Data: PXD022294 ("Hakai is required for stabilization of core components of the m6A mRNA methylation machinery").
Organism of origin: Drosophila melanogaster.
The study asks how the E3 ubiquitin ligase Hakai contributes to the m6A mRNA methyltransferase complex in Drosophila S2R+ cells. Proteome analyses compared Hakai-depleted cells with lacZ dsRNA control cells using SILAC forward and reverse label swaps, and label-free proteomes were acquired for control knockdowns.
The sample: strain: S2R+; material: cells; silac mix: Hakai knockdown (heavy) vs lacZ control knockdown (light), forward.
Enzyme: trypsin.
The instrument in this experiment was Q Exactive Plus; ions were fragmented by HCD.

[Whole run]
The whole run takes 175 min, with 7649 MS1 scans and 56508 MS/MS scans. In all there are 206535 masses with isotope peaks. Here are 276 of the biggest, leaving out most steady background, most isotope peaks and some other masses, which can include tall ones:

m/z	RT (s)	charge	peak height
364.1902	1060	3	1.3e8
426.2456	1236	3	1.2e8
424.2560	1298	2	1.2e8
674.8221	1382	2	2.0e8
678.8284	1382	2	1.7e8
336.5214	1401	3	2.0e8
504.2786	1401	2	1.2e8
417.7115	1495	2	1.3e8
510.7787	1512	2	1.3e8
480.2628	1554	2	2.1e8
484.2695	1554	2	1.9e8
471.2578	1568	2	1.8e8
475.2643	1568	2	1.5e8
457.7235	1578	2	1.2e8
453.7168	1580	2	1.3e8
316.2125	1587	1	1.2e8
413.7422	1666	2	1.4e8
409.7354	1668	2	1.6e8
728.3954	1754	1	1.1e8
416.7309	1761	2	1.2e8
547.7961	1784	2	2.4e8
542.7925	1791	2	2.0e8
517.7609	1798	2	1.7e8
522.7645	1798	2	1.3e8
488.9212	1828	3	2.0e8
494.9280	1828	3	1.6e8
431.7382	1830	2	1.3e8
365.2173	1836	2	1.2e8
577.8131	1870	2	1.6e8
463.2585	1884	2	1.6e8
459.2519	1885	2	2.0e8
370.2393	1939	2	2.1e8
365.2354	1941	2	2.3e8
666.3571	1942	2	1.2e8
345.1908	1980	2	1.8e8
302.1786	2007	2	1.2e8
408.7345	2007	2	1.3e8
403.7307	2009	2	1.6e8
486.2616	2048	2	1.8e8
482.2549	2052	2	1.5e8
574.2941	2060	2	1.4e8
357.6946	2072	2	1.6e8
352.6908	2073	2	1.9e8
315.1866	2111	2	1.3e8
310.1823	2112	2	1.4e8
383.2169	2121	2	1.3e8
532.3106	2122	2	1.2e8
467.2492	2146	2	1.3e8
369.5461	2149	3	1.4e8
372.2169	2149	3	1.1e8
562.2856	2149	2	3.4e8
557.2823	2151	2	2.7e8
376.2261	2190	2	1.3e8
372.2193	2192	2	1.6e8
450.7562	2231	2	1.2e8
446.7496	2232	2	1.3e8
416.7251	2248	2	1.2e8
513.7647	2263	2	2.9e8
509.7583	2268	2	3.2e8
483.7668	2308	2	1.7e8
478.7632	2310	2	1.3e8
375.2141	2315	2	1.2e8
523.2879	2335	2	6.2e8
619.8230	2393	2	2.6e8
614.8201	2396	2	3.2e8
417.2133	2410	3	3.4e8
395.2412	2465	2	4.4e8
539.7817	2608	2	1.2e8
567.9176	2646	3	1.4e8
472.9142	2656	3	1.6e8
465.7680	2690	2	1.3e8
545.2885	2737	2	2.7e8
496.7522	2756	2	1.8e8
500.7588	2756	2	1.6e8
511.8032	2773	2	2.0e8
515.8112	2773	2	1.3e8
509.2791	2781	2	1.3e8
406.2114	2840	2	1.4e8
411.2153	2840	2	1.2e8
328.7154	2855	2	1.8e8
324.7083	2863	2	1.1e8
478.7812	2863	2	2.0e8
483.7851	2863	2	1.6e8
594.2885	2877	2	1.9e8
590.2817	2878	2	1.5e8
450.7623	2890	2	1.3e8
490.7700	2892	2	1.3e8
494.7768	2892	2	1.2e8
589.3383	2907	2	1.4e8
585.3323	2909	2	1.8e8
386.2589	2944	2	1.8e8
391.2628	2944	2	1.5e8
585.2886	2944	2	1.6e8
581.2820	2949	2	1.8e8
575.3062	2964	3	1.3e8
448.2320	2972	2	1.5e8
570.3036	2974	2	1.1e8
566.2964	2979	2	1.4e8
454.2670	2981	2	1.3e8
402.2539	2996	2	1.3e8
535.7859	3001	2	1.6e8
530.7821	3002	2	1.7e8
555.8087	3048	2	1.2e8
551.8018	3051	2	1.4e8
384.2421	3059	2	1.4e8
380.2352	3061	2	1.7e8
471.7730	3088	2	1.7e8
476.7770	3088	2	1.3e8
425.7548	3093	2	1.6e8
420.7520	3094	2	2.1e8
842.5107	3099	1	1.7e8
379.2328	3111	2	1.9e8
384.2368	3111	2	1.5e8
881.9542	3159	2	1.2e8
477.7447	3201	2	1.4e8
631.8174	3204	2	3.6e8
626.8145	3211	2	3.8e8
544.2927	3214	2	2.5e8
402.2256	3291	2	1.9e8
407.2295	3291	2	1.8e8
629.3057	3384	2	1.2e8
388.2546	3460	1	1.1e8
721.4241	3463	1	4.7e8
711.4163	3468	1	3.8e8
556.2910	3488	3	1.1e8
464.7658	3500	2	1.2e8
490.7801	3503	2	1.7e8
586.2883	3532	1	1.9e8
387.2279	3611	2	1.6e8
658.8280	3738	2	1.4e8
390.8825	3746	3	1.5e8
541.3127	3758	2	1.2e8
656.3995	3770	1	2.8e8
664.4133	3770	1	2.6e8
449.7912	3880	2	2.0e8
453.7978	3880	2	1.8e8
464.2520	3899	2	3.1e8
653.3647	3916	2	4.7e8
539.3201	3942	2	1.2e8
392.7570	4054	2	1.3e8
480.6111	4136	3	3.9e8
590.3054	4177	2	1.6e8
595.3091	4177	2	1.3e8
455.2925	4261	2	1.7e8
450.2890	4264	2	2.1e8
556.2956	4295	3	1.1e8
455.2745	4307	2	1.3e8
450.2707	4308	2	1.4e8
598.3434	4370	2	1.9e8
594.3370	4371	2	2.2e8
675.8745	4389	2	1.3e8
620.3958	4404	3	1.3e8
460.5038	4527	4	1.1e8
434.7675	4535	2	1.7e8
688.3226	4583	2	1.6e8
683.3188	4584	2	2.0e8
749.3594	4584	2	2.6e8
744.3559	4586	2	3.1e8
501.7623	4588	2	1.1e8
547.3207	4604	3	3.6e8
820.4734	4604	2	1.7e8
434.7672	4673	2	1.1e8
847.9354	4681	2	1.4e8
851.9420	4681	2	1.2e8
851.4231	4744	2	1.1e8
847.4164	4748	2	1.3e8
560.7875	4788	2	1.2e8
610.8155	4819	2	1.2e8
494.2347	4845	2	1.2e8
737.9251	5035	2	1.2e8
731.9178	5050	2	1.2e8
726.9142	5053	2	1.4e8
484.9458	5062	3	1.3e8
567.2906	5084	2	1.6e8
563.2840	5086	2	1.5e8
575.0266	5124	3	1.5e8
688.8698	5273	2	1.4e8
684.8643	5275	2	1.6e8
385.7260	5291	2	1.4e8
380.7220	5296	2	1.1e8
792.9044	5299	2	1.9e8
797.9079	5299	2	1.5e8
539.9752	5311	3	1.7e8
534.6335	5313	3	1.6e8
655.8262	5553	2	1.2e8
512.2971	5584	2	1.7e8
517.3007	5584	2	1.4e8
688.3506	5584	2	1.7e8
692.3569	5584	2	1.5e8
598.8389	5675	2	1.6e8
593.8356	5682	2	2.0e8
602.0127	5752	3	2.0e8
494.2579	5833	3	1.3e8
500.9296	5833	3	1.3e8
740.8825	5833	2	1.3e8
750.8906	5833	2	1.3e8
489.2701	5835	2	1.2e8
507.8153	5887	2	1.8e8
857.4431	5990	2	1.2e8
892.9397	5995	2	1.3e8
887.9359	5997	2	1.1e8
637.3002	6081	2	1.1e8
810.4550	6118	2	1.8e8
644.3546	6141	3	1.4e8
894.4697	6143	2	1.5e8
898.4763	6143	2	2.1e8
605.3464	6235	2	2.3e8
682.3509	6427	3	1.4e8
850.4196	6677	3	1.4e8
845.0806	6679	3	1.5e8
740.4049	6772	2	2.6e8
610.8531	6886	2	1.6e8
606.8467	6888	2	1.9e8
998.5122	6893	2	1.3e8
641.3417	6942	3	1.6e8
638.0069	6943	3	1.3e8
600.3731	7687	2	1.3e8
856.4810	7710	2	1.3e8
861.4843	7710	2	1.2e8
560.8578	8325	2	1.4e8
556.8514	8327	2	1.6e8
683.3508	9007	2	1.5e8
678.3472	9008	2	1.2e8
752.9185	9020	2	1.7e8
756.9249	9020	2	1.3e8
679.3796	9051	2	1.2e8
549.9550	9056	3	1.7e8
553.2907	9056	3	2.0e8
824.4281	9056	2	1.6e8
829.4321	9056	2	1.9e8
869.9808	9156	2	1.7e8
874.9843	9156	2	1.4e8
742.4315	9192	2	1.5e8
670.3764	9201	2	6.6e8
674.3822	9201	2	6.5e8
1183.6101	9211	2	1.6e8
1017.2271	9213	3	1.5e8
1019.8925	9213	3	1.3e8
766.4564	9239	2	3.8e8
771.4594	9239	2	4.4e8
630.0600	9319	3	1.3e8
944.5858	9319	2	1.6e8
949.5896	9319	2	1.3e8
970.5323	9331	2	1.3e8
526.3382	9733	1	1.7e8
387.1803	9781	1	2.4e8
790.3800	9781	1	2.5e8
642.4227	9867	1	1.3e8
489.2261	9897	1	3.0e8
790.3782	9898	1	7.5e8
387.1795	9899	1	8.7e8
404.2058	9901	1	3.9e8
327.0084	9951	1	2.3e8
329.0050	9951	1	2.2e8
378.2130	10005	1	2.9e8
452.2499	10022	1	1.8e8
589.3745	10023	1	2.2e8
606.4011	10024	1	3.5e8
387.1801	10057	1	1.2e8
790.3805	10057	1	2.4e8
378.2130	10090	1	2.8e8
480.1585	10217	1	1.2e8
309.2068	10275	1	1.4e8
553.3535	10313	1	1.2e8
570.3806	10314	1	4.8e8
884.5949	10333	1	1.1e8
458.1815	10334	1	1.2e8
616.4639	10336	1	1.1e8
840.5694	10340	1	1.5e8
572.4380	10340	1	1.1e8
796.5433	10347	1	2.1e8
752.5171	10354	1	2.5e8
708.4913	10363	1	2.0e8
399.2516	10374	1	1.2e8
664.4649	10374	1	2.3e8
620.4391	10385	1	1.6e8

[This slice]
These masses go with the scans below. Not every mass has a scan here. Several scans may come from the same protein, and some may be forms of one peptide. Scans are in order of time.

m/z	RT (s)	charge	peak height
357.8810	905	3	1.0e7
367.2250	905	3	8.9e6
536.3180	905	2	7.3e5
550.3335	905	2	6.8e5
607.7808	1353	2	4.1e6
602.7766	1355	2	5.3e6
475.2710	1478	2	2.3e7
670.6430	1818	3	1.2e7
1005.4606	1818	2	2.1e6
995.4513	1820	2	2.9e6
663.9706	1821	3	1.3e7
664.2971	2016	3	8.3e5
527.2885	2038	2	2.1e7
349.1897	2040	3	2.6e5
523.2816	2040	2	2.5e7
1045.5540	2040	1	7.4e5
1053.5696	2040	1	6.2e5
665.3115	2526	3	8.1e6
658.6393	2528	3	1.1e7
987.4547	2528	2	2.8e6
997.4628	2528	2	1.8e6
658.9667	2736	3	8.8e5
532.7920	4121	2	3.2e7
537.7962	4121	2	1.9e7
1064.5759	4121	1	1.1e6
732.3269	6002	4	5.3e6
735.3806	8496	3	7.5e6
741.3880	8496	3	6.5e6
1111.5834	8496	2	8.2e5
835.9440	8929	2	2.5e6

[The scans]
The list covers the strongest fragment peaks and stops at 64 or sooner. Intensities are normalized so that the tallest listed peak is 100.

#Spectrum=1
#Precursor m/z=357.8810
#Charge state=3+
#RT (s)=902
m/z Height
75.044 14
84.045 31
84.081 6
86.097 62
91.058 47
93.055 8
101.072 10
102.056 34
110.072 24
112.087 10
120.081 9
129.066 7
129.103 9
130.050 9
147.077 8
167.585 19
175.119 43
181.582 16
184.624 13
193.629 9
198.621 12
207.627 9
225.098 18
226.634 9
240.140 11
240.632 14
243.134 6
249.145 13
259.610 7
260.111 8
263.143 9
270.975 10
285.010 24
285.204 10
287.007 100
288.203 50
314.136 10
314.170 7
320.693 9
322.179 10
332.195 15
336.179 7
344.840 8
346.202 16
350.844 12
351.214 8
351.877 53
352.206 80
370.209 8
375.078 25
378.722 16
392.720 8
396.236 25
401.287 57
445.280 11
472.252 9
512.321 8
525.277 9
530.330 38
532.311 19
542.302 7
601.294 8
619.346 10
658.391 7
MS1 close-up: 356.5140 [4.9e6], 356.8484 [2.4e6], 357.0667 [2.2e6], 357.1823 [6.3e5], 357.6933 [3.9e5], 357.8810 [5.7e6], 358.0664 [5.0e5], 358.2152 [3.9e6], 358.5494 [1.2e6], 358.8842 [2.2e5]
Annotated peaks:
175.119 y1
288.203 y2
401.287 y3
530.330 y4
658.391 y5
285.204 b2
207.627 b3^2
542.302 b4
336.179 b5^2
392.720 b6^2
512.321 y4-18
320.693 y5-18^2
396.236 b3-18
198.621 b3-18^2
525.277 b4-17
263.143 b4-17^2
351.877 precursor-18^3
352.206 precursor-17^3
243.134 internal-EL
84.045 imm(E-18)
84.081 imm(K-17)
86.097 imm(L/I)
101.072 imm(Q)
102.056 imm(E)
112.087 imm(R-17)
Candidates, best first:
1. RKEQELLR (high, 99%)
Protein: Glucosidase 2 subunit beta (GCS2beta, Q9VJD1)

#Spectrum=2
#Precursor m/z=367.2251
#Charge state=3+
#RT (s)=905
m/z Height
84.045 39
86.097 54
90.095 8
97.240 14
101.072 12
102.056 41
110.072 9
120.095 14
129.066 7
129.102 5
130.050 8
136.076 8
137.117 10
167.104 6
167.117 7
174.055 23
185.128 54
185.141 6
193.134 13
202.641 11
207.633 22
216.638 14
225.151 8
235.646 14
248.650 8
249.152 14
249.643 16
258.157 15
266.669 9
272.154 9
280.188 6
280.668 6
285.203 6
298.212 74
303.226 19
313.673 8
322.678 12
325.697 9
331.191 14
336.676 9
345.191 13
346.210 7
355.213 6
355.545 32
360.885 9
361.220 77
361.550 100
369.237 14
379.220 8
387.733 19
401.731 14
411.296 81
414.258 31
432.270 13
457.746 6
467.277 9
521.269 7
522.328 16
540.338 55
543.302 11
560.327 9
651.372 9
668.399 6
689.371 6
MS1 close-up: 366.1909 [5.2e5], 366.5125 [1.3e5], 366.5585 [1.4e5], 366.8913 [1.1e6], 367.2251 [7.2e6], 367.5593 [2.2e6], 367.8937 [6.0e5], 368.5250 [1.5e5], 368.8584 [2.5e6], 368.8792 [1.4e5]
Annotated peaks:
185.128 y1
298.212 y2
411.296 y3
540.338 y4
668.399 y5
467.277 y7^2
303.226 b2
432.270 b3
216.638 b3^2
560.327 b4
280.668 b4^2
689.371 b5
345.191 b5^2
401.731 b6^2
167.117 y1-18
522.328 y4-18
651.372 y5-17
325.697 y5-18^2
414.258 b3-18
207.633 b3-18^2
543.302 b4-17
272.154 b4-17^2
336.676 b5-17^2
361.220 precursor-18^3
361.550 precursor-17^3
84.045 imm(E-18)
86.097 imm(L/I)
101.072 imm(Q)
102.056 imm(E)
Candidates, best first:
1. R[+10.0083]K[+8.0142]EQELLR[+10.0083] (high, 99%)
Protein: Glucosidase 2 subunit beta (GCS2beta, Q9VJD1)

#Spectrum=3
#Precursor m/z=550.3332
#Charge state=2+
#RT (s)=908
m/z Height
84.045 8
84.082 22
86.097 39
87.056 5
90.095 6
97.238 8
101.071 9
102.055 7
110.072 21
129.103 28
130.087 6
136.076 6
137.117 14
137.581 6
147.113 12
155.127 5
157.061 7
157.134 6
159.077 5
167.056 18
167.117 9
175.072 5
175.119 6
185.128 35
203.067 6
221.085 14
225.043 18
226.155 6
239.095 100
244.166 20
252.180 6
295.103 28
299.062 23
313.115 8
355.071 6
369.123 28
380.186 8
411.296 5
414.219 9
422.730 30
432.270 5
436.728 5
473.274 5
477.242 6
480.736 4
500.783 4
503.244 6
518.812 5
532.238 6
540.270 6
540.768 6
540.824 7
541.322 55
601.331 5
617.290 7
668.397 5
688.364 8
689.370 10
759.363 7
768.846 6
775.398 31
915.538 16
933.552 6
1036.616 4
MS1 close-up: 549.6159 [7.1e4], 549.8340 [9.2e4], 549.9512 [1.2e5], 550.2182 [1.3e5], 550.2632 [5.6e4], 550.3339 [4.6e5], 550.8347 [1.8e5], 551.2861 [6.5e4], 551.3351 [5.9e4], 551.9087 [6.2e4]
Annotated peaks:
185.128 y1
411.296 y3
668.397 y5
933.552 y7
432.270 b3
689.370 b5
915.538 b7
167.117 y1-18
84.045 imm(E-18)
86.097 imm(L/I)
101.071 imm(Q)
102.055 imm(E)
Candidates, best first:
1. R[+10.0083]K[+8.0142]EQELLR[+10.0083] (very low, 30%)
Protein: Glucosidase 2 subunit beta (GCS2beta, Q9VJD1), if the peptide is right

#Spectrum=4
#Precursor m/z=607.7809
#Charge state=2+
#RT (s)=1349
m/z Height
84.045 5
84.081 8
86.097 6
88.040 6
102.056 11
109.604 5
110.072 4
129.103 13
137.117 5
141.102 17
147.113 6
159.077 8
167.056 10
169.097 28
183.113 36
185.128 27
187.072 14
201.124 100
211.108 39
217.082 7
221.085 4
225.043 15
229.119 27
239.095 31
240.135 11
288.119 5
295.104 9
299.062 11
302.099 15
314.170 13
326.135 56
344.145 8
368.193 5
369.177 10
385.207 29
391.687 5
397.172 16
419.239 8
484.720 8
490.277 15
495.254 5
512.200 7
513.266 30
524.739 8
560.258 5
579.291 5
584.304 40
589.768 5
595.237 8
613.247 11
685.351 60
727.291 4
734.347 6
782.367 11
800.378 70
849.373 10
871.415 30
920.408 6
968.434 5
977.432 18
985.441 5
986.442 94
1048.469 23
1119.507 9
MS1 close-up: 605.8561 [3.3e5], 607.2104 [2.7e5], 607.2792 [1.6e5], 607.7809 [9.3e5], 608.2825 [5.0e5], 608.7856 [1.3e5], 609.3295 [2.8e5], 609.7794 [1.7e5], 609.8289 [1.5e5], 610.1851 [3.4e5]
Annotated peaks:
185.128 y1
314.170 y2
385.207 y3
513.266 y4
584.304 y5
685.351 y6
800.378 y7
871.415 y8
986.442 y9
229.119 b2
344.145 b3
495.254 y4-18
782.367 y7-18
391.687 y7-18^2
968.434 y9-18
484.720 y9-18^2
211.108 b2-18
326.135 b3-18
397.172 b4-18
512.200 b5-18
613.247 b6-18
102.056 a1
201.124 a2
159.077 internal-DA-28
187.072 internal-DA
217.082 internal-DT
288.119 internal-ADT
302.099 internal-DAD
84.045 imm(E-18)
88.040 imm(D)
Candidates, best first:
1. EVDADTAQAER[+10.0083] (high, 99%)
Protein: Glucosidase 2 subunit beta (GCS2beta, Q9VJD1)

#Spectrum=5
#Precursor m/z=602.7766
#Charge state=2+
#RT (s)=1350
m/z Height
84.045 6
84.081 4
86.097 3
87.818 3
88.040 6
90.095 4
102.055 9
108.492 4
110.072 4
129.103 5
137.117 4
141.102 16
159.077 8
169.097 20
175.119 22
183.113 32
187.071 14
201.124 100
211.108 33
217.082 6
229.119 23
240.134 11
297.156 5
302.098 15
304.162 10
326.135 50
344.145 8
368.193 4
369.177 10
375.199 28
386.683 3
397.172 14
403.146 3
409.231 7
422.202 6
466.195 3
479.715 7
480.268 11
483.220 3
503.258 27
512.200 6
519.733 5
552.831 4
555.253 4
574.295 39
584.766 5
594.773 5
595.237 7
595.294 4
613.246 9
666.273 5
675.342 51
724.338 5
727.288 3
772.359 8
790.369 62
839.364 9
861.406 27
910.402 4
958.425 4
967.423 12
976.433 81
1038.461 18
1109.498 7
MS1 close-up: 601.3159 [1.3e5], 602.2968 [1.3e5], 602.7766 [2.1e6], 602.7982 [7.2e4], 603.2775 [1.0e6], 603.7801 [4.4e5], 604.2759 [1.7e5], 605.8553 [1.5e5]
Against scan 4, the neutral mass is about 10.01 Da lighter. The peaks in common include scan 4's b2 and b3. Moved by the same mass: that scan's y1 to 175.119, y2 to 304.162, y3 to 375.199, y4 to 503.258, y5 to 574.295.
Annotated peaks:
175.119 y1
304.162 y2
375.199 y3
503.258 y4
574.295 y5
675.342 y6
790.369 y7
861.406 y8
976.433 y9
229.119 b2
344.145 b3
772.359 y7-18
386.683 y7-18^2
422.202 y8-18^2
958.425 y9-18
479.715 y9-18^2
211.108 b2-18
326.135 b3-18
397.172 b4-18
512.200 b5-18
613.246 b6-18
102.055 a1
201.124 a2
159.077 internal-DA-28
187.071 internal-DA
217.082 internal-DT
302.098 internal-DAD
403.146 internal-DADT
84.045 imm(E-18)
88.040 imm(D)
Candidates, best first:
1. EVDADTAQAER (high, 99%)
Protein: Glucosidase 2 subunit beta (GCS2beta, Q9VJD1)

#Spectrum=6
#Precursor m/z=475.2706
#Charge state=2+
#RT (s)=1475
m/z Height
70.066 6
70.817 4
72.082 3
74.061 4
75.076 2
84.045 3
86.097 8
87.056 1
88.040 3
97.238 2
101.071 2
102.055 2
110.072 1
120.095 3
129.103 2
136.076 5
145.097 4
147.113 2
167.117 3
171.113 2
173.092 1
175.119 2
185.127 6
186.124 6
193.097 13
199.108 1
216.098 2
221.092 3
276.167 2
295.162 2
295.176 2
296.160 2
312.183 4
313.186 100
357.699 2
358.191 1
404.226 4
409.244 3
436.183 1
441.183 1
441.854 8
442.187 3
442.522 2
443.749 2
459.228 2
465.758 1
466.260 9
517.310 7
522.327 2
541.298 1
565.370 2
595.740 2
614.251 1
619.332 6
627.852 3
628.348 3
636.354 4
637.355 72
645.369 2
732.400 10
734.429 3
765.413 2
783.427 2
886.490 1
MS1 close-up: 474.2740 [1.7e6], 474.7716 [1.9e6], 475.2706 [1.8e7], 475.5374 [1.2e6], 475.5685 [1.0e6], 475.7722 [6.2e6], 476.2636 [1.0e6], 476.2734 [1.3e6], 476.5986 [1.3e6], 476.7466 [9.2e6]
Annotated peaks:
185.127 y1
313.186 y2
541.298 y4
783.427 y6
409.244 b3
522.327 b4
637.355 b5
765.413 b6
167.117 y1-18
295.176 y2-18
296.160 y2-17
466.260 precursor-18^2
84.045 imm(E-18)
86.097 imm(L/I)
88.040 imm(D)
101.071 imm(Q)
102.055 imm(E)
Candidates, best first:
1. R[+10.0083]LELDQR[+10.0083] (fairly high, 95%)
Protein: Glucosidase 2 subunit beta (GCS2beta, Q9VJD1)

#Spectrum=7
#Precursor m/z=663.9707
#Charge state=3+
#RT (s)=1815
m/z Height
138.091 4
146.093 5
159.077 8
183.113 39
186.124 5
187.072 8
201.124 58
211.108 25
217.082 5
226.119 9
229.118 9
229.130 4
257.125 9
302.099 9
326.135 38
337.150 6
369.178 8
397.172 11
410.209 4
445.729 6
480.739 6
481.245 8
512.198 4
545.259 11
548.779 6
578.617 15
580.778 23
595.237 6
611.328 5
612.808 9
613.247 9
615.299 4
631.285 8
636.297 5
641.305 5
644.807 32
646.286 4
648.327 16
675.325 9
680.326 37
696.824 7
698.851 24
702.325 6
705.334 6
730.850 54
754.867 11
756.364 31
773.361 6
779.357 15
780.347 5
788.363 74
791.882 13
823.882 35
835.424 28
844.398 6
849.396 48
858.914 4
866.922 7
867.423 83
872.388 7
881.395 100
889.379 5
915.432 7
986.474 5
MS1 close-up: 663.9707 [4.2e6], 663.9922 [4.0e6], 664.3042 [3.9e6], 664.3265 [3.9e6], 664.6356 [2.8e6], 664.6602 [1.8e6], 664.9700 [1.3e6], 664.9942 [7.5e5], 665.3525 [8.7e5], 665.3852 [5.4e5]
Annotated peaks:
675.325 y5
480.739 y7^2
545.259 y8^2
580.778 y9^2
644.807 y10^2
680.326 y11^2
730.850 y12^2
788.363 y13^2
823.882 y14^2
881.395 y15^2
229.118 b2
611.328 y5-64
548.779 y9-64^2
612.808 y10-64^2
636.297 y10-17^2
648.327 y11-64^2
698.851 y12-64^2
756.364 y13-64^2
779.357 y13-18^2
791.882 y14-64^2
849.396 y15-64^2
872.388 y15-18^2
211.108 b2-18
326.135 b3-18
397.172 b4-18
512.198 b5-18
613.247 b6-18
201.124 a2
159.077 internal-DA-28
187.072 internal-DA
217.082 internal-DT
226.119 internal-PQ
229.130 internal-QQ-28
257.125 internal-QQ
302.099 internal-DAD
Candidates, best first:
1. EVDADTAQAEREPQQM[+15.9949]R (high, 99%)
Protein: Glucosidase 2 subunit beta (GCS2beta, Q9VJD1)

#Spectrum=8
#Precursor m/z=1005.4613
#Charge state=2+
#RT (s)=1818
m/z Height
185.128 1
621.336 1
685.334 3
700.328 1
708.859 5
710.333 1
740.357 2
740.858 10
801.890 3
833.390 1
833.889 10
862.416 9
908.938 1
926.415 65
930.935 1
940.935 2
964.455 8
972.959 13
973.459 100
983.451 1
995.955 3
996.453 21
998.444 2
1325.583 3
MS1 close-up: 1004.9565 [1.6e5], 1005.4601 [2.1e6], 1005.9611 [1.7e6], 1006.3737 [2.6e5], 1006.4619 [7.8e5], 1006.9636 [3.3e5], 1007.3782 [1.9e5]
Annotated peaks:
185.128 y1
685.334 y5
740.858 y12^2
833.889 y14^2
940.935 y16^2
1325.583 b12
621.336 y5-64
708.859 y12-64^2
801.890 y14-64^2
908.938 y16-64^2
973.459 precursor-64^2
996.453 precursor-18^2
Candidates, best first:
1. EVDADTAQAER[+10.0083]EPQQM[+15.9949]R[+10.0083] (fairly high, 90%)
Protein: Glucosidase 2 subunit beta (GCS2beta, Q9VJD1)

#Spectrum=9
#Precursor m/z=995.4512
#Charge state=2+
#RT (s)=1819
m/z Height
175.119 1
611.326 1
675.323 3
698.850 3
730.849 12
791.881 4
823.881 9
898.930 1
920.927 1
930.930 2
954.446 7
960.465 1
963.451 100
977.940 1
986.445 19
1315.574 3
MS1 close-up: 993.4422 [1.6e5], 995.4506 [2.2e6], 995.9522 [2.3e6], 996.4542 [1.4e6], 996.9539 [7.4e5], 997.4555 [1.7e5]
The same neutral mass as scan 7, in a different charge state and at about the same time. Shared peaks include that scan's y5, y12^2 and y14^2.
Annotated peaks:
175.119 y1
675.323 y5
960.465 y7
730.849 y12^2
823.881 y14^2
930.930 y16^2
1315.574 b12
611.326 y5-64
698.850 y12-64^2
791.881 y14-64^2
898.930 y16-64^2
963.451 precursor-64^2
986.445 precursor-18^2
Candidates, best first:
1. EVDADTAQAEREPQQM[+15.9949]R (fairly high, 90%)
Protein: Glucosidase 2 subunit beta (GCS2beta, Q9VJD1)

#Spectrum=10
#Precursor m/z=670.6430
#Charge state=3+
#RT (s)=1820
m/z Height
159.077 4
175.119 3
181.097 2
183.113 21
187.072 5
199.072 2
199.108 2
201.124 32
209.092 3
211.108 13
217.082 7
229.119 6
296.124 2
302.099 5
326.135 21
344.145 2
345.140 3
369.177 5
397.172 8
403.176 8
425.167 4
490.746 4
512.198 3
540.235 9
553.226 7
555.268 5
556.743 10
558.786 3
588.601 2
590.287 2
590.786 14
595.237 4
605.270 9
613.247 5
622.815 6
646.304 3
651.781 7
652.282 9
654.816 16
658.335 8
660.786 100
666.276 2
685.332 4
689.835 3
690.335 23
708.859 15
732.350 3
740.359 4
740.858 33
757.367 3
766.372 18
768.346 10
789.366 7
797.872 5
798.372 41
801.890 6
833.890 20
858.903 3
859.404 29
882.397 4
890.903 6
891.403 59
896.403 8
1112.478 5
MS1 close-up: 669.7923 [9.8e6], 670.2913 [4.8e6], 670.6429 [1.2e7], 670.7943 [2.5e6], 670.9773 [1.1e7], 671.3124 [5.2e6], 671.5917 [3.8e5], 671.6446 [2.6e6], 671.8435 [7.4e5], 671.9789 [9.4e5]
Same neutral mass as scan 8, in a different charge state and at about the same time. The peaks in common include scan 8's y5, y12^2 and y14^2.
Annotated peaks:
685.332 y5
490.746 y7^2
555.268 y8^2
590.786 y9^2
654.816 y10^2
690.335 y11^2
740.858 y12^2
798.372 y13^2
833.890 y14^2
891.403 y15^2
229.119 b2
344.145 b3
558.786 y9-64^2
622.815 y10-64^2
646.304 y10-17^2
658.335 y11-64^2
708.859 y12-64^2
732.350 y12-17^2
766.372 y13-64^2
789.366 y13-18^2
801.890 y14-64^2
859.404 y15-64^2
882.397 y15-18^2
211.108 b2-18
326.135 b3-18
397.172 b4-18
512.198 b5-18
613.247 b6-18
201.124 a2
159.077 internal-DA-28
187.072 internal-DA
199.072 internal-DT-18
217.082 internal-DT
302.099 internal-DAD
Candidates, best first:
1. EVDADTAQAER[+10.0083]EPQQM[+15.9949]R[+10.0083] (high, 99%)
Protein: Glucosidase 2 subunit beta (GCS2beta, Q9VJD1)

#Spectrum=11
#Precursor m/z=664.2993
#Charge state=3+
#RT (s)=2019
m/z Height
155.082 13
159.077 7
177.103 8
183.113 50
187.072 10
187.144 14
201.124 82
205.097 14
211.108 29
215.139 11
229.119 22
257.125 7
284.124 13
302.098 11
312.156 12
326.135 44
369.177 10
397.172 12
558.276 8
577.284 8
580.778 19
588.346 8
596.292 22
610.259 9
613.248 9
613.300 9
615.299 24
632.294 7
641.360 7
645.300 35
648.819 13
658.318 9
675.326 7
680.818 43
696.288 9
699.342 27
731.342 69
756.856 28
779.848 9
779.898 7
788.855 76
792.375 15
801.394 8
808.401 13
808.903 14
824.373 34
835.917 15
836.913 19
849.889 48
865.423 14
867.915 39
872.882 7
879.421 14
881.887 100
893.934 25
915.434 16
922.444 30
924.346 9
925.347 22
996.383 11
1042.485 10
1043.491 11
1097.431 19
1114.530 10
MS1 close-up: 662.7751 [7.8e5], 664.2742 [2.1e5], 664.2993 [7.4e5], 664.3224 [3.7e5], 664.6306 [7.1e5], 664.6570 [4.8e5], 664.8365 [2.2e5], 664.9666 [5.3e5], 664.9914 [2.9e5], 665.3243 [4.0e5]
Against scan 7, the neutral mass is about 0.99 Da heavier. Recurring here: scan 7's b2, y5 and y9^2. Shifted by that mass, divided by the ion's charge: scan 7's y10^2 to 645.300, y11^2 to 680.818, y12^2 to 731.342, y13^2 to 788.855, y14^2 to 824.373.
Annotated peaks:
675.326 y5
580.778 y9^2
645.300 y10^2
680.818 y11^2
731.342 y12^2
788.855 y13^2
824.373 y14^2
881.887 y15^2
229.119 b2
613.300 y10-64^2
648.819 y11-64^2
699.342 y12-64^2
756.856 y13-64^2
779.848 y13-18^2
792.375 y14-64^2
849.889 y15-64^2
872.882 y15-18^2
211.108 b2-18
326.135 b3-18
397.172 b4-18
613.248 b6-18
201.124 a2
159.077 internal-DA-28
187.072 internal-DA
257.125 internal-QQ
302.098 internal-DAD
Candidates, best first:
1. EVDADTAQ[+0.9840]AEREPQQM[+15.9949]R (high, 98%)
Protein: Glucosidase 2 subunit beta (GCS2beta, Q9VJD1)

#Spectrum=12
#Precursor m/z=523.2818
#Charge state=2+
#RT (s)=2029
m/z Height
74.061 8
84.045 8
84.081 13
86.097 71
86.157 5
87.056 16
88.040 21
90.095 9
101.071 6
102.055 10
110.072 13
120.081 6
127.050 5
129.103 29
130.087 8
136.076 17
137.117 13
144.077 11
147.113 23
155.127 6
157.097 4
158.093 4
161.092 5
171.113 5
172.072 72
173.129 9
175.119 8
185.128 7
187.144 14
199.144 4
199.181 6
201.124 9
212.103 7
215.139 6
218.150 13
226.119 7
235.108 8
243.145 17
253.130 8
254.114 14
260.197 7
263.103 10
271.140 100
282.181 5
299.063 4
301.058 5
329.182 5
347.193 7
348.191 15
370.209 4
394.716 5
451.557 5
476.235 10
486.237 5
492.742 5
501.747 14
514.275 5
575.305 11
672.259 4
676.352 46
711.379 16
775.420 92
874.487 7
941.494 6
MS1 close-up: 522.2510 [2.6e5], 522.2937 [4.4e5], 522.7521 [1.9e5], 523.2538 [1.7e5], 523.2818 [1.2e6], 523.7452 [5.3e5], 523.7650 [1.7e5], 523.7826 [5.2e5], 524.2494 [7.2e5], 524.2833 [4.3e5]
Annotated peaks:
147.113 y1
218.150 y2
347.193 y3
476.235 y4
575.305 y5
676.352 y6
775.420 y7
874.487 y8
172.072 b2
271.140 b3
370.209 b4
129.103 y1-18
130.087 y1-17
201.124 y2-17
329.182 y3-18
253.130 b3-18
254.114 b3-17
87.056 a1
144.077 a2
243.145 a3
514.275 precursor-18^2
157.097 internal-GV
199.144 internal-VV
74.061 imm(T)
84.045 imm(E-18)
84.081 imm(K-17)
102.055 imm(E)
Candidates, best first:
1. NGVVTVEEAK (high, 99%)
Protein: Glucosidase 2 subunit beta (GCS2beta, Q9VJD1)

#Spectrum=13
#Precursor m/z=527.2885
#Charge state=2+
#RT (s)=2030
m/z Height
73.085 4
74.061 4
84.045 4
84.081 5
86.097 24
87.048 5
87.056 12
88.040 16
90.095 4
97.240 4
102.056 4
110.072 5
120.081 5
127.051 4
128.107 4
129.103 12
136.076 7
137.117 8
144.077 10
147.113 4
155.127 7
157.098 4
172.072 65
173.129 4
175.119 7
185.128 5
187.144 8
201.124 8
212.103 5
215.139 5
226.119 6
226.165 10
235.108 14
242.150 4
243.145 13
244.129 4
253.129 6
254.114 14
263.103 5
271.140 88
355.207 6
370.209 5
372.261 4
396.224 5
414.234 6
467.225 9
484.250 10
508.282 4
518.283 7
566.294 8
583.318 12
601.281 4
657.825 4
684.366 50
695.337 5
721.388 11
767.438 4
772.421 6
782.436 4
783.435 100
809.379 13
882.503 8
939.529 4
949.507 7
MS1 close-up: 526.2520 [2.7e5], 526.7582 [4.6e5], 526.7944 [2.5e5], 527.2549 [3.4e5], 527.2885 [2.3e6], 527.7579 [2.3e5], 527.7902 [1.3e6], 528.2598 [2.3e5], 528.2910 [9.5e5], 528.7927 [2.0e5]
Against scan 12, this peptide measures about 8.01 Da heavier. Recurring here: scan 12's b2, b3 and b4. Shifted by that mass: scan 12's y1 to 155.127, y2 to 226.165, y3 to 355.207, y4 to 484.250, y5 to 583.318.
Annotated peaks:
155.127 y1
226.165 y2
355.207 y3
484.250 y4
583.318 y5
684.366 y6
783.435 y7
882.503 y8
939.529 y9
172.072 b2
271.140 b3
370.209 b4
137.117 y1-18
467.225 y4-17
566.294 y5-17
253.129 b3-18
254.114 b3-17
87.056 a1
144.077 a2
243.145 a3
518.283 precursor-18^2
129.103 internal-GV-28
157.098 internal-GV
173.129 internal-VT-28
201.124 internal-VT
74.061 imm(T)
84.045 imm(E-18)
102.056 imm(E)
Candidates, best first:
1. NGVVTVEEAK[+8.0142] (high, 99%)
Protein: Glucosidase 2 subunit beta (GCS2beta, Q9VJD1)

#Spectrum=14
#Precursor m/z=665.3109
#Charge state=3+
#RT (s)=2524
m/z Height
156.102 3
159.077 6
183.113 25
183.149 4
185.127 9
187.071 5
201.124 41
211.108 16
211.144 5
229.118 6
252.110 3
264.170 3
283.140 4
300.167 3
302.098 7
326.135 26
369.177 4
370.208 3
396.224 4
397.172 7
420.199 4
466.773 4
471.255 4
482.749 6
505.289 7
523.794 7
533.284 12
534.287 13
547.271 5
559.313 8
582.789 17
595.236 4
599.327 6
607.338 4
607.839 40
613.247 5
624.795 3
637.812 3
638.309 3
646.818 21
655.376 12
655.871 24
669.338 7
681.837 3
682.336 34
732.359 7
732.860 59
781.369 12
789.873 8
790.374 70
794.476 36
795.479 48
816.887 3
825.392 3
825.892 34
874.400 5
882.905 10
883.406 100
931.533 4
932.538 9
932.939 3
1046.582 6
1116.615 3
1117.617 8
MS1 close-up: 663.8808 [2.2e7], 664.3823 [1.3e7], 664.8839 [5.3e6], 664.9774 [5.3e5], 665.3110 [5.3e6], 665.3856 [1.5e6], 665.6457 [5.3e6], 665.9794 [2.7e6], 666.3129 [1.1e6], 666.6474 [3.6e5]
Against scan 10, the neutral mass is about 16.00 Da lighter. Recurring here: that scan's b2. Moved by the same mass, divided by the ion's charge: scan 10's y5 to 669.338, y7^2 to 482.749, y8^2 to 547.271, y9^2 to 582.789, y10^2 to 646.818.
Annotated peaks:
185.127 y1
669.338 y5
482.749 y7^2
547.271 y8^2
582.789 y9^2
646.818 y10^2
682.336 y11^2
732.860 y12^2
790.374 y13^2
825.892 y14^2
883.406 y15^2
932.939 y16^2
229.118 b2
637.812 y10-18^2
638.309 y10-17^2
816.887 y14-18^2
874.400 y15-18^2
211.108 b2-18
326.135 b3-18
397.172 b4-18
613.247 b6-18
201.124 a2
159.077 internal-DA-28
187.071 internal-DA
302.098 internal-DAD
Candidates, best first:
1. EVDADTAQAER[+10.0083]EPQQMR[+10.0083] (high, 99%)
Protein: Glucosidase 2 subunit beta (GCS2beta, Q9VJD1)

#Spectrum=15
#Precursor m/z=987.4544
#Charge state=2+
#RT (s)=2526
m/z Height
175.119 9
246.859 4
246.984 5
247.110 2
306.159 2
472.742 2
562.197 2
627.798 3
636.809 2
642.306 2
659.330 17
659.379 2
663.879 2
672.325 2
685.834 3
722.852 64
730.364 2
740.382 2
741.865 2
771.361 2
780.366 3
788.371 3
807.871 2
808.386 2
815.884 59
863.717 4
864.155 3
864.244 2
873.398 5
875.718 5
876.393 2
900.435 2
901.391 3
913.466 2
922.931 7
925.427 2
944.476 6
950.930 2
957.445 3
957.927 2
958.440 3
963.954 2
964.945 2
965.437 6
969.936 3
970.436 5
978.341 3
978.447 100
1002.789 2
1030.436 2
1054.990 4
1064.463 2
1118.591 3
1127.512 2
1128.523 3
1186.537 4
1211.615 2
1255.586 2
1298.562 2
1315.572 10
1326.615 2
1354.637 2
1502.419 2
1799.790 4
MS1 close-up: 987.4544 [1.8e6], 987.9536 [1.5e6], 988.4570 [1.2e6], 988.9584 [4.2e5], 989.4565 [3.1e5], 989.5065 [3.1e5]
Against scan 9, the neutral mass is about 15.99 Da lighter. Recurring here: scan 9's b12 and y1. Shifted by that mass, divided by the ion's charge: scan 9's y5 to 659.330, y7 to 944.476, y12^2 to 722.852, y14^2 to 815.884, y16^2 to 922.931.
Annotated peaks:
175.119 y1
306.159 y2
659.330 y5
788.371 y6
944.476 y7
636.809 y10^2
672.325 y11^2
722.852 y12^2
780.366 y13^2
815.884 y14^2
873.398 y15^2
922.931 y16^2
901.391 b9
1030.436 b10
1186.537 b11
1315.572 b12
1799.790 b16
642.306 y5-17
1255.586 y10-17
1326.615 y11-17
978.447 precursor-18^2
Candidates, best first:
1. EVDADTAQAEREPQQMR (high, 99%)
Protein: Glucosidase 2 subunit beta (GCS2beta, Q9VJD1)

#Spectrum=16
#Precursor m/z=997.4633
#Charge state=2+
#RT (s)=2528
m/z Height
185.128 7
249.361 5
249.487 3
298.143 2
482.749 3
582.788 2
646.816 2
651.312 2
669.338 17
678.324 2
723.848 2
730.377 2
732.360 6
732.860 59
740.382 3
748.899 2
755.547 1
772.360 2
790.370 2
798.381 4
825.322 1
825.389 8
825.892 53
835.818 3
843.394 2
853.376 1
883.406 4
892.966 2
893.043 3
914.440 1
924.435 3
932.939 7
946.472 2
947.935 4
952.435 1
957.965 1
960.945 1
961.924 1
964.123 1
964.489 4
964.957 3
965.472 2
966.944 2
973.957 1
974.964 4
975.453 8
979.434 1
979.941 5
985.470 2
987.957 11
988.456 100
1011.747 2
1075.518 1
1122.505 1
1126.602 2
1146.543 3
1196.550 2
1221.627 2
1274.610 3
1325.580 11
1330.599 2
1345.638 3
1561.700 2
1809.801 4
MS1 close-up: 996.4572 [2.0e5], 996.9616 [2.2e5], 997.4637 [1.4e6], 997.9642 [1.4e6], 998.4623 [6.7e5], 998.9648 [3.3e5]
Same neutral mass as scan 14, at another charge and at about the same time. Shared peaks include that scan's y5, y9^2, y10^2, y12^2, y13^2, y14^2, y15^2 and y16^2.
Annotated peaks:
185.128 y1
669.338 y5
798.381 y6
964.489 y7
582.788 y9^2
646.816 y10^2
732.860 y12^2
790.370 y13^2
825.892 y14^2
883.406 y15^2
932.939 y16^2
1196.550 b11
1325.580 b12
1809.801 b16
946.472 y7-18
1075.518 y8-18
1274.610 y10-18
723.848 y12-18^2
924.435 y16-17^2
988.456 precursor-18^2
Candidates, best first:
1. EVDADTAQAER[+10.0083]EPQQMR[+10.0083] (high, 99%)
Protein: Glucosidase 2 subunit beta (GCS2beta, Q9VJD1)

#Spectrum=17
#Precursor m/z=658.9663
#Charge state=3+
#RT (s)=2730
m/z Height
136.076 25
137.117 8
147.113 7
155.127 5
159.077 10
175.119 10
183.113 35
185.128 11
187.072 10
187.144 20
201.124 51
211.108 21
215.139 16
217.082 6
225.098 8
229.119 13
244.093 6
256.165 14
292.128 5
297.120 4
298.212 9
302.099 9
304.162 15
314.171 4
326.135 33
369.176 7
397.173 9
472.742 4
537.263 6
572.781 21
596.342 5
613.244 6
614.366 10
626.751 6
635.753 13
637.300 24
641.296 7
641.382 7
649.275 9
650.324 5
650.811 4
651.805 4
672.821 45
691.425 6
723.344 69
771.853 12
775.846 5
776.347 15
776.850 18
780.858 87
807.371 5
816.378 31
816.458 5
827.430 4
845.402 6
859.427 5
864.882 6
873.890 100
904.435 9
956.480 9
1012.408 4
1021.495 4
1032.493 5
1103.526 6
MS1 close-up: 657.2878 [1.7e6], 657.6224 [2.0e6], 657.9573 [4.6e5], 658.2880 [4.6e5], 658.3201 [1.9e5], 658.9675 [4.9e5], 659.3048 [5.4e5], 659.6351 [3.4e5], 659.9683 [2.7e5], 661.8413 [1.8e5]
Compared with scan 15, the neutral mass is about 0.98 Da heavier. Recurring here: scan 15's y1. Shifted by that mass, divided by the ion's charge: that scan's y10^2 to 637.300, y11^2 to 672.821, y12^2 to 723.344, y13^2 to 780.858, y14^2 to 816.378.
Annotated peaks:
175.119 y1
472.742 y7^2
537.263 y8^2
572.781 y9^2
637.300 y10^2
672.821 y11^2
723.344 y12^2
780.858 y13^2
816.378 y14^2
873.890 y15^2
229.119 b2
771.853 y13-18^2
807.371 y14-18^2
864.882 y15-18^2
211.108 b2-18
326.135 b3-18
397.173 b4-18
613.244 b6-18
201.124 a2
159.077 internal-DA-28
187.072 internal-DA
217.082 internal-DT
302.099 internal-DAD
Candidates, best first:
1. EVDADTAQ[+0.9840]AEREPQQMR (high, 99%)
Protein: Glucosidase 2 subunit beta (GCS2beta, Q9VJD1)

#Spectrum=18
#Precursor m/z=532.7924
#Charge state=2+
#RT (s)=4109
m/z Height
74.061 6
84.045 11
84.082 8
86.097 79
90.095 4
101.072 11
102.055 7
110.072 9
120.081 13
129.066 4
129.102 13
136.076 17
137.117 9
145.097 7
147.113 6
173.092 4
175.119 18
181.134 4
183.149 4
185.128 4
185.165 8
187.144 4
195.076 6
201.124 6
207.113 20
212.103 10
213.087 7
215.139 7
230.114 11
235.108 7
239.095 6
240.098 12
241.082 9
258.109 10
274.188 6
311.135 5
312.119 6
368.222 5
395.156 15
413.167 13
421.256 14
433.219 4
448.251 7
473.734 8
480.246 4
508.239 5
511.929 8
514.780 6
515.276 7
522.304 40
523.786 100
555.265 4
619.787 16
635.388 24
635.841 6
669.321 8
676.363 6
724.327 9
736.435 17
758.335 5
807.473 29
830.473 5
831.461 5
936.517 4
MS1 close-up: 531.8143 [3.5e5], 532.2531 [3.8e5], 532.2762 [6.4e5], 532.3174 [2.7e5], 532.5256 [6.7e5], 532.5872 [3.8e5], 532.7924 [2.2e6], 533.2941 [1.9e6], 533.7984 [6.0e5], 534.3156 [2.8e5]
Annotated peaks:
175.119 y1
274.188 y2
421.256 y3
522.304 y4
635.388 y5
736.435 y6
807.473 y7
936.517 y8
258.109 b2
240.098 b2-18
241.082 b2-17
311.135 b3-18
312.119 b3-17
413.167 b4-17
101.072 a1
230.114 a2
523.786 precursor-18^2
145.097 internal-AT-28
173.092 internal-AT
187.144 internal-TL-28
215.139 internal-TL
74.061 imm(T)
84.045 imm(E-18)
86.097 imm(L/I)
102.055 imm(E)
120.081 imm(F)
Candidates, best first:
1. QEATLTFVR (high, 99%)
Protein: Glucosidase 2 subunit beta (GCS2beta, Q9VJD1)

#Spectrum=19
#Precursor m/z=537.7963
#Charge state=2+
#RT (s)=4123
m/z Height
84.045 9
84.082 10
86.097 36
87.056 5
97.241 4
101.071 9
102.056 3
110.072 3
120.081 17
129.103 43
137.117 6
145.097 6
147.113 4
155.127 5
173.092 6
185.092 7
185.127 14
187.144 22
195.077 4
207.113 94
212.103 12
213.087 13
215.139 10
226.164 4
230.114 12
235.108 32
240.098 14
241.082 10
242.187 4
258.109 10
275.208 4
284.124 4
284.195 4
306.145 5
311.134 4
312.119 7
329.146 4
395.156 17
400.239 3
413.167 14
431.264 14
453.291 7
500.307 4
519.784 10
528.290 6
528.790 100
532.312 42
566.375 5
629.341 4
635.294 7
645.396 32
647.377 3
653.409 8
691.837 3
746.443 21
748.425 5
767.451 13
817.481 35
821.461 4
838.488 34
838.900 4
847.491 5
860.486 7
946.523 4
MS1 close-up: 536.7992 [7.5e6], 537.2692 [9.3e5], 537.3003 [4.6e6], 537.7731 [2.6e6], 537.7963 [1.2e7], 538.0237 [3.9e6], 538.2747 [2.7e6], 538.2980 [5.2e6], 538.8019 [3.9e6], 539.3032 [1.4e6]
Against scan 18, this peptide measures about 10.01 Da heavier. Recurring here: that scan's b2. Moved by the same mass: that scan's y1 to 185.127, y2 to 284.195, y3 to 431.264, y4 to 532.312, y5 to 645.396.
Annotated peaks:
185.127 y1
284.195 y2
431.264 y3
532.312 y4
645.396 y5
746.443 y6
817.481 y7
946.523 y8
258.109 b2
329.146 b3
400.239 y7-18^2
240.098 b2-18
241.082 b2-17
311.134 b3-18
312.119 b3-17
413.167 b4-17
101.071 a1
230.114 a2
528.790 precursor-18^2
145.097 internal-AT-28
173.092 internal-AT
187.144 internal-TL-28
215.139 internal-TL
84.045 imm(E-18)
86.097 imm(L/I)
102.056 imm(E)
120.081 imm(F)
Candidates, best first:
1. QEATLTFVR[+10.0083] (high, 99%)
Protein: Glucosidase 2 subunit beta (GCS2beta, Q9VJD1)

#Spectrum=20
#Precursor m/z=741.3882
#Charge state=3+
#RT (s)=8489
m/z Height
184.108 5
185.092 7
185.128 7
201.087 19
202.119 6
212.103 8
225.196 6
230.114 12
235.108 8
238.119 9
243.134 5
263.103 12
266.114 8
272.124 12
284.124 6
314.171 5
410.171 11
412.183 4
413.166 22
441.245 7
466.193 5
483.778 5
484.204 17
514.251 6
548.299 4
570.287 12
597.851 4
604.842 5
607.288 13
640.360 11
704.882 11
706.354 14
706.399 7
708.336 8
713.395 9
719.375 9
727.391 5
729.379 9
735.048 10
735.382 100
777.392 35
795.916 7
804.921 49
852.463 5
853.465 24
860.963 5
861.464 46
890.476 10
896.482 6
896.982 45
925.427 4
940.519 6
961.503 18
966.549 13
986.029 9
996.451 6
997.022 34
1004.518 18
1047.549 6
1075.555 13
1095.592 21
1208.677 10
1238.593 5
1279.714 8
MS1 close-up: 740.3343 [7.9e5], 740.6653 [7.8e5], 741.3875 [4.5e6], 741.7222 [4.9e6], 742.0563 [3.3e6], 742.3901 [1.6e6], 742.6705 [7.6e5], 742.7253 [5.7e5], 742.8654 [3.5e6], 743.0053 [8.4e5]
Annotated peaks:
185.128 y1
441.245 y3
570.287 y4
706.399 y5
853.465 y6
966.549 y7
483.778 y7^2
1095.592 y8
548.299 y8^2
1208.677 y9
604.842 y9^2
1279.714 y10
640.360 y10^2
704.882 y11^2
804.921 y13^2
861.464 y14^2
896.982 y15^2
961.503 y16^2
997.022 y17^2
1047.549 y18^2
230.114 b2
795.916 y13-18^2
852.463 y14-18^2
212.103 b2-18
284.124 b3-17
412.183 b4-18
413.166 b4-17
484.204 b5-17
925.427 b9-18
1238.593 b12-18
202.119 a2
735.382 precursor-18^3
201.087 internal-AE
243.134 internal-LE
272.124 internal-AEA
314.171 internal-EAL
Candidates, best first:
1. QTAEALEAEAIEIFK[+8.0142]EQQR[+10.0083] (high, 99%)
Protein: Glucosidase 2 subunit beta (GCS2beta, Q9VJD1)

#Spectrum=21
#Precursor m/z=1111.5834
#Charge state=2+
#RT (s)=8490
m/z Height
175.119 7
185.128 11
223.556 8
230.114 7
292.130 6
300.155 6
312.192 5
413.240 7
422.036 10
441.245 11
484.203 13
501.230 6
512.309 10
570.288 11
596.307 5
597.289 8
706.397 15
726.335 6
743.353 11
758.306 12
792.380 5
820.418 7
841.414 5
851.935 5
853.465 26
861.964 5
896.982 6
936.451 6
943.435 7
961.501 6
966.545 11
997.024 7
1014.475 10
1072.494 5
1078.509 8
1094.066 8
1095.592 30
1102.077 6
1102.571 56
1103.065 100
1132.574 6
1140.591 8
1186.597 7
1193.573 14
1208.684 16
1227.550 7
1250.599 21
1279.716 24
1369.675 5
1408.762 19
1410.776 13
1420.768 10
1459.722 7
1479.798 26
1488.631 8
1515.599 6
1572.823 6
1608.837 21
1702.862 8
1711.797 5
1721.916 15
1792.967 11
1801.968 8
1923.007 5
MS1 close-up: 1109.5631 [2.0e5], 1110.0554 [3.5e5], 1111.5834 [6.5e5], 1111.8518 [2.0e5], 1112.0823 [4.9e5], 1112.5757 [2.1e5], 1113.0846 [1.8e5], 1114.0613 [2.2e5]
The same neutral mass as scan 20, at another charge and at about the same time. Shared peaks include that scan's y6, y7, y8, y9, y10, y15^2, y16^2 and y17^2.
Annotated peaks:
185.128 y1
441.245 y3
570.288 y4
706.397 y5
853.465 y6
966.545 y7
1095.592 y8
1208.684 y9
1279.716 y10
1408.762 y11
1479.798 y12
1608.837 y13
1721.916 y14
1792.967 y15
896.982 y15^2
961.501 y16^2
997.024 y17^2
230.114 b2
501.230 b5
743.353 b7
943.435 b9
1014.475 b10
1369.675 b13
484.203 b5-17
596.307 b6-18
597.289 b6-17
726.335 b7-17
1102.571 precursor-18^2
1103.065 precursor-17^2
Candidates, best first:
1. QTAEALEAEAIEIFK[+8.0142]EQQR[+10.0083] (high, 99%)
Protein: Glucosidase 2 subunit beta (GCS2beta, Q9VJD1)

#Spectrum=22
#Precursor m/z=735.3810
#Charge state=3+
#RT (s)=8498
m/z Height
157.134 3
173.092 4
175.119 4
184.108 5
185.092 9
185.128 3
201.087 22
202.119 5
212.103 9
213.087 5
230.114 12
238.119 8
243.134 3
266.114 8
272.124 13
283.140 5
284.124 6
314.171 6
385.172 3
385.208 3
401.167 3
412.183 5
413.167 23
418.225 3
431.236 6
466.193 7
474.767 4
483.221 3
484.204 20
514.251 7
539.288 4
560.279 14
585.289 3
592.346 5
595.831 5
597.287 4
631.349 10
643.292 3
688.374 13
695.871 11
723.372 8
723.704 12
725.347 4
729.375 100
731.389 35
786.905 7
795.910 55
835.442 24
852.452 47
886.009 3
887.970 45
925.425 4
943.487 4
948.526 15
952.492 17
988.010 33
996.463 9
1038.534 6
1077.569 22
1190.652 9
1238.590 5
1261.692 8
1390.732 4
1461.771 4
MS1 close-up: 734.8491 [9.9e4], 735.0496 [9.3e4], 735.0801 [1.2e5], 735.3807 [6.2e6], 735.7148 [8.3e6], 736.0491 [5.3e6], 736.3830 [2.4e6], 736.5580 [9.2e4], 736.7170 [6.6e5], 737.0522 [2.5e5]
Against scan 20, the neutral mass is about 18.02 Da lighter. The peaks in common include scan 20's b2. Shifted by that mass, divided by the ion's charge: that scan's y5 to 688.374, y6 to 835.442, y7 to 948.526, y7^2 to 474.767, y8 to 1077.569.
Annotated peaks:
175.119 y1
431.236 y3
560.279 y4
688.374 y5
835.442 y6
418.225 y6^2
948.526 y7
474.767 y7^2
1077.569 y8
539.288 y8^2
1190.652 y9
595.831 y9^2
1261.692 y10
631.349 y10^2
1390.732 y11
695.871 y11^2
1461.771 y12
731.389 y12^2
795.910 y13^2
852.452 y14^2
887.970 y15^2
952.492 y16^2
988.010 y17^2
1038.534 y18^2
230.114 b2
786.905 y13-18^2
943.487 y16-18^2
212.103 b2-18
213.087 b2-17
283.140 b3-18
284.124 b3-17
412.183 b4-18
413.167 b4-17
483.221 b5-18
484.204 b5-17
597.287 b6-17
725.347 b7-18
925.425 b9-18
996.463 b10-18
1238.590 b12-18
202.119 a2
729.375 precursor-18^3
157.134 internal-AL-28
173.092 internal-TA
185.128 internal-AL
201.087 internal-AE
243.134 internal-LE
272.124 internal-AEA
314.171 internal-EAL
385.208 internal-AEAL
401.167 internal-EAEA
Candidates, best first:
1. QTAEALEAEAIEIFKEQQR (high, 99%)
Protein: Glucosidase 2 subunit beta (GCS2beta, Q9VJD1)

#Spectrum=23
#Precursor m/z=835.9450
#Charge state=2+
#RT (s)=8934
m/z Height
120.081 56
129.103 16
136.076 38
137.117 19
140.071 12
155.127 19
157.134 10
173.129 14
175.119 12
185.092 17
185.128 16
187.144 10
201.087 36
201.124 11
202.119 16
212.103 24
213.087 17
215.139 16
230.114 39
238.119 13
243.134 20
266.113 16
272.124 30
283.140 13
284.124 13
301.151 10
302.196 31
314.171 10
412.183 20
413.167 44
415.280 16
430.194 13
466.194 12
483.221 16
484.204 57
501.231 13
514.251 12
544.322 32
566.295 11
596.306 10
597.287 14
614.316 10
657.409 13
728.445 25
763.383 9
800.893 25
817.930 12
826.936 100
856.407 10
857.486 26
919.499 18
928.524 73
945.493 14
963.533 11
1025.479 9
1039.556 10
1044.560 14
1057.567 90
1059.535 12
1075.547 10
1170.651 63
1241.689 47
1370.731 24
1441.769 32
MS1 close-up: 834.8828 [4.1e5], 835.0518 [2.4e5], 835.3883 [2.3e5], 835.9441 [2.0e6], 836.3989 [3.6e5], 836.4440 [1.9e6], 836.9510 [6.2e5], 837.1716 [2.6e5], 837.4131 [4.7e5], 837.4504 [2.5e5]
Compared with scan 22, the neutral mass is about 533.25 Da lighter. Recurring here: scan 22's b2. Moved by the same mass: scan 22's y5 to 155.127 (y1 here), y6 to 302.196 (y2 here), y7 to 415.280 (y3 here), y8 to 544.322 (y4 here), y9 to 657.409 (y5 here).
Annotated peaks:
155.127 y1
302.196 y2
415.280 y3
544.322 y4
657.409 y5
728.445 y6
857.486 y7
928.524 y8
1057.567 y9
1170.651 y10
1241.689 y11
1370.731 y12
1441.769 y13
230.114 b2
301.151 b3
430.194 b4
501.231 b5
614.316 b6
137.117 y1-18
1039.556 y9-18
212.103 b2-18
213.087 b2-17
283.140 b3-18
284.124 b3-17
412.183 b4-18
413.167 b4-17
483.221 b5-18
484.204 b5-17
596.306 b6-18
597.287 b6-17
202.119 a2
826.936 precursor-18^2
157.134 internal-AL-28
185.128 internal-AL
201.087 internal-AE
215.139 internal-LE-28
243.134 internal-LE
272.124 internal-AEA
314.171 internal-EAL
120.081 imm(F)
Candidates, best first:
1. QTAEALEAEAIEIFK[+8.0142] (high, 99%)
Protein: Glucosidase 2 subunit beta (GCS2beta, Q9VJD1)

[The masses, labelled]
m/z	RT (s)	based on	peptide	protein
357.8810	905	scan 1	RKEQELLR	GCS2beta
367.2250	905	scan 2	R[+10.0083]K[+8.0142]EQELLR[+10.0083]	GCS2beta
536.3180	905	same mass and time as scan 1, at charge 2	RKEQELLR	GCS2beta
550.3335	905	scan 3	R[+10.0083]K[+8.0142]EQELLR[+10.0083] (only a guess)	GCS2beta, if the peptide is right
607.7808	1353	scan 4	EVDADTAQAER[+10.0083]	GCS2beta
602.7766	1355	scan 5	EVDADTAQAER	GCS2beta
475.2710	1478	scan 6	R[+10.0083]LELDQR[+10.0083]	GCS2beta
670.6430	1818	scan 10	EVDADTAQAER[+10.0083]EPQQM[+15.9949]R[+10.0083]	GCS2beta
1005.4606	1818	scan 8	EVDADTAQAER[+10.0083]EPQQM[+15.9949]R[+10.0083]	GCS2beta
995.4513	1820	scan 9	EVDADTAQAEREPQQM[+15.9949]R	GCS2beta
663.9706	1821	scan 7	EVDADTAQAEREPQQM[+15.9949]R	GCS2beta
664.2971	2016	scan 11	EVDADTAQ[+0.9840]AEREPQQM[+15.9949]R	GCS2beta
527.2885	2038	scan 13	NGVVTVEEAK[+8.0142]	GCS2beta
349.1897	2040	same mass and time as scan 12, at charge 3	NGVVTVEEAK	GCS2beta
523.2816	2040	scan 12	NGVVTVEEAK	GCS2beta
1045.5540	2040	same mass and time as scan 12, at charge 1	NGVVTVEEAK	GCS2beta
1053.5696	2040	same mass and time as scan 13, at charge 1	NGVVTVEEAK[+8.0142]	GCS2beta
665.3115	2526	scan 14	EVDADTAQAER[+10.0083]EPQQMR[+10.0083]	GCS2beta
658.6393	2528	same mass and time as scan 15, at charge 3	EVDADTAQAEREPQQMR	GCS2beta
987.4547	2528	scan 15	EVDADTAQAEREPQQMR	GCS2beta
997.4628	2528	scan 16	EVDADTAQAER[+10.0083]EPQQMR[+10.0083]	GCS2beta
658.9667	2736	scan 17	EVDADTAQ[+0.9840]AEREPQQMR	GCS2beta
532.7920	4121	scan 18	QEATLTFVR	GCS2beta
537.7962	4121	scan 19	QEATLTFVR[+10.0083]	GCS2beta
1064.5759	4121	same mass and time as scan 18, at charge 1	QEATLTFVR	GCS2beta
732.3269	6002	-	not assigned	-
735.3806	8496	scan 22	QTAEALEAEAIEIFKEQQR	GCS2beta
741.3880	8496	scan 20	QTAEALEAEAIEIFK[+8.0142]EQQR[+10.0083]	GCS2beta
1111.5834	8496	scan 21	QTAEALEAEAIEIFK[+8.0142]EQQR[+10.0083]	GCS2beta
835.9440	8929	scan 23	QTAEALEAEAIEIFK[+8.0142]	GCS2beta

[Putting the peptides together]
- Scans 1, 2, 4, 5, 6, 7, 8, 9, 10, 11, 12, 13, 14, 15, 16, 17, 18, 19, 20, 21, 22 and 23: 8 peptides of Glucosidase 2 subunit beta (GCS2beta, Q9VJD1). These scans cover residues 173-187, 195-239 and 264-273 of its 548 residues. Scan 3 may belong here too.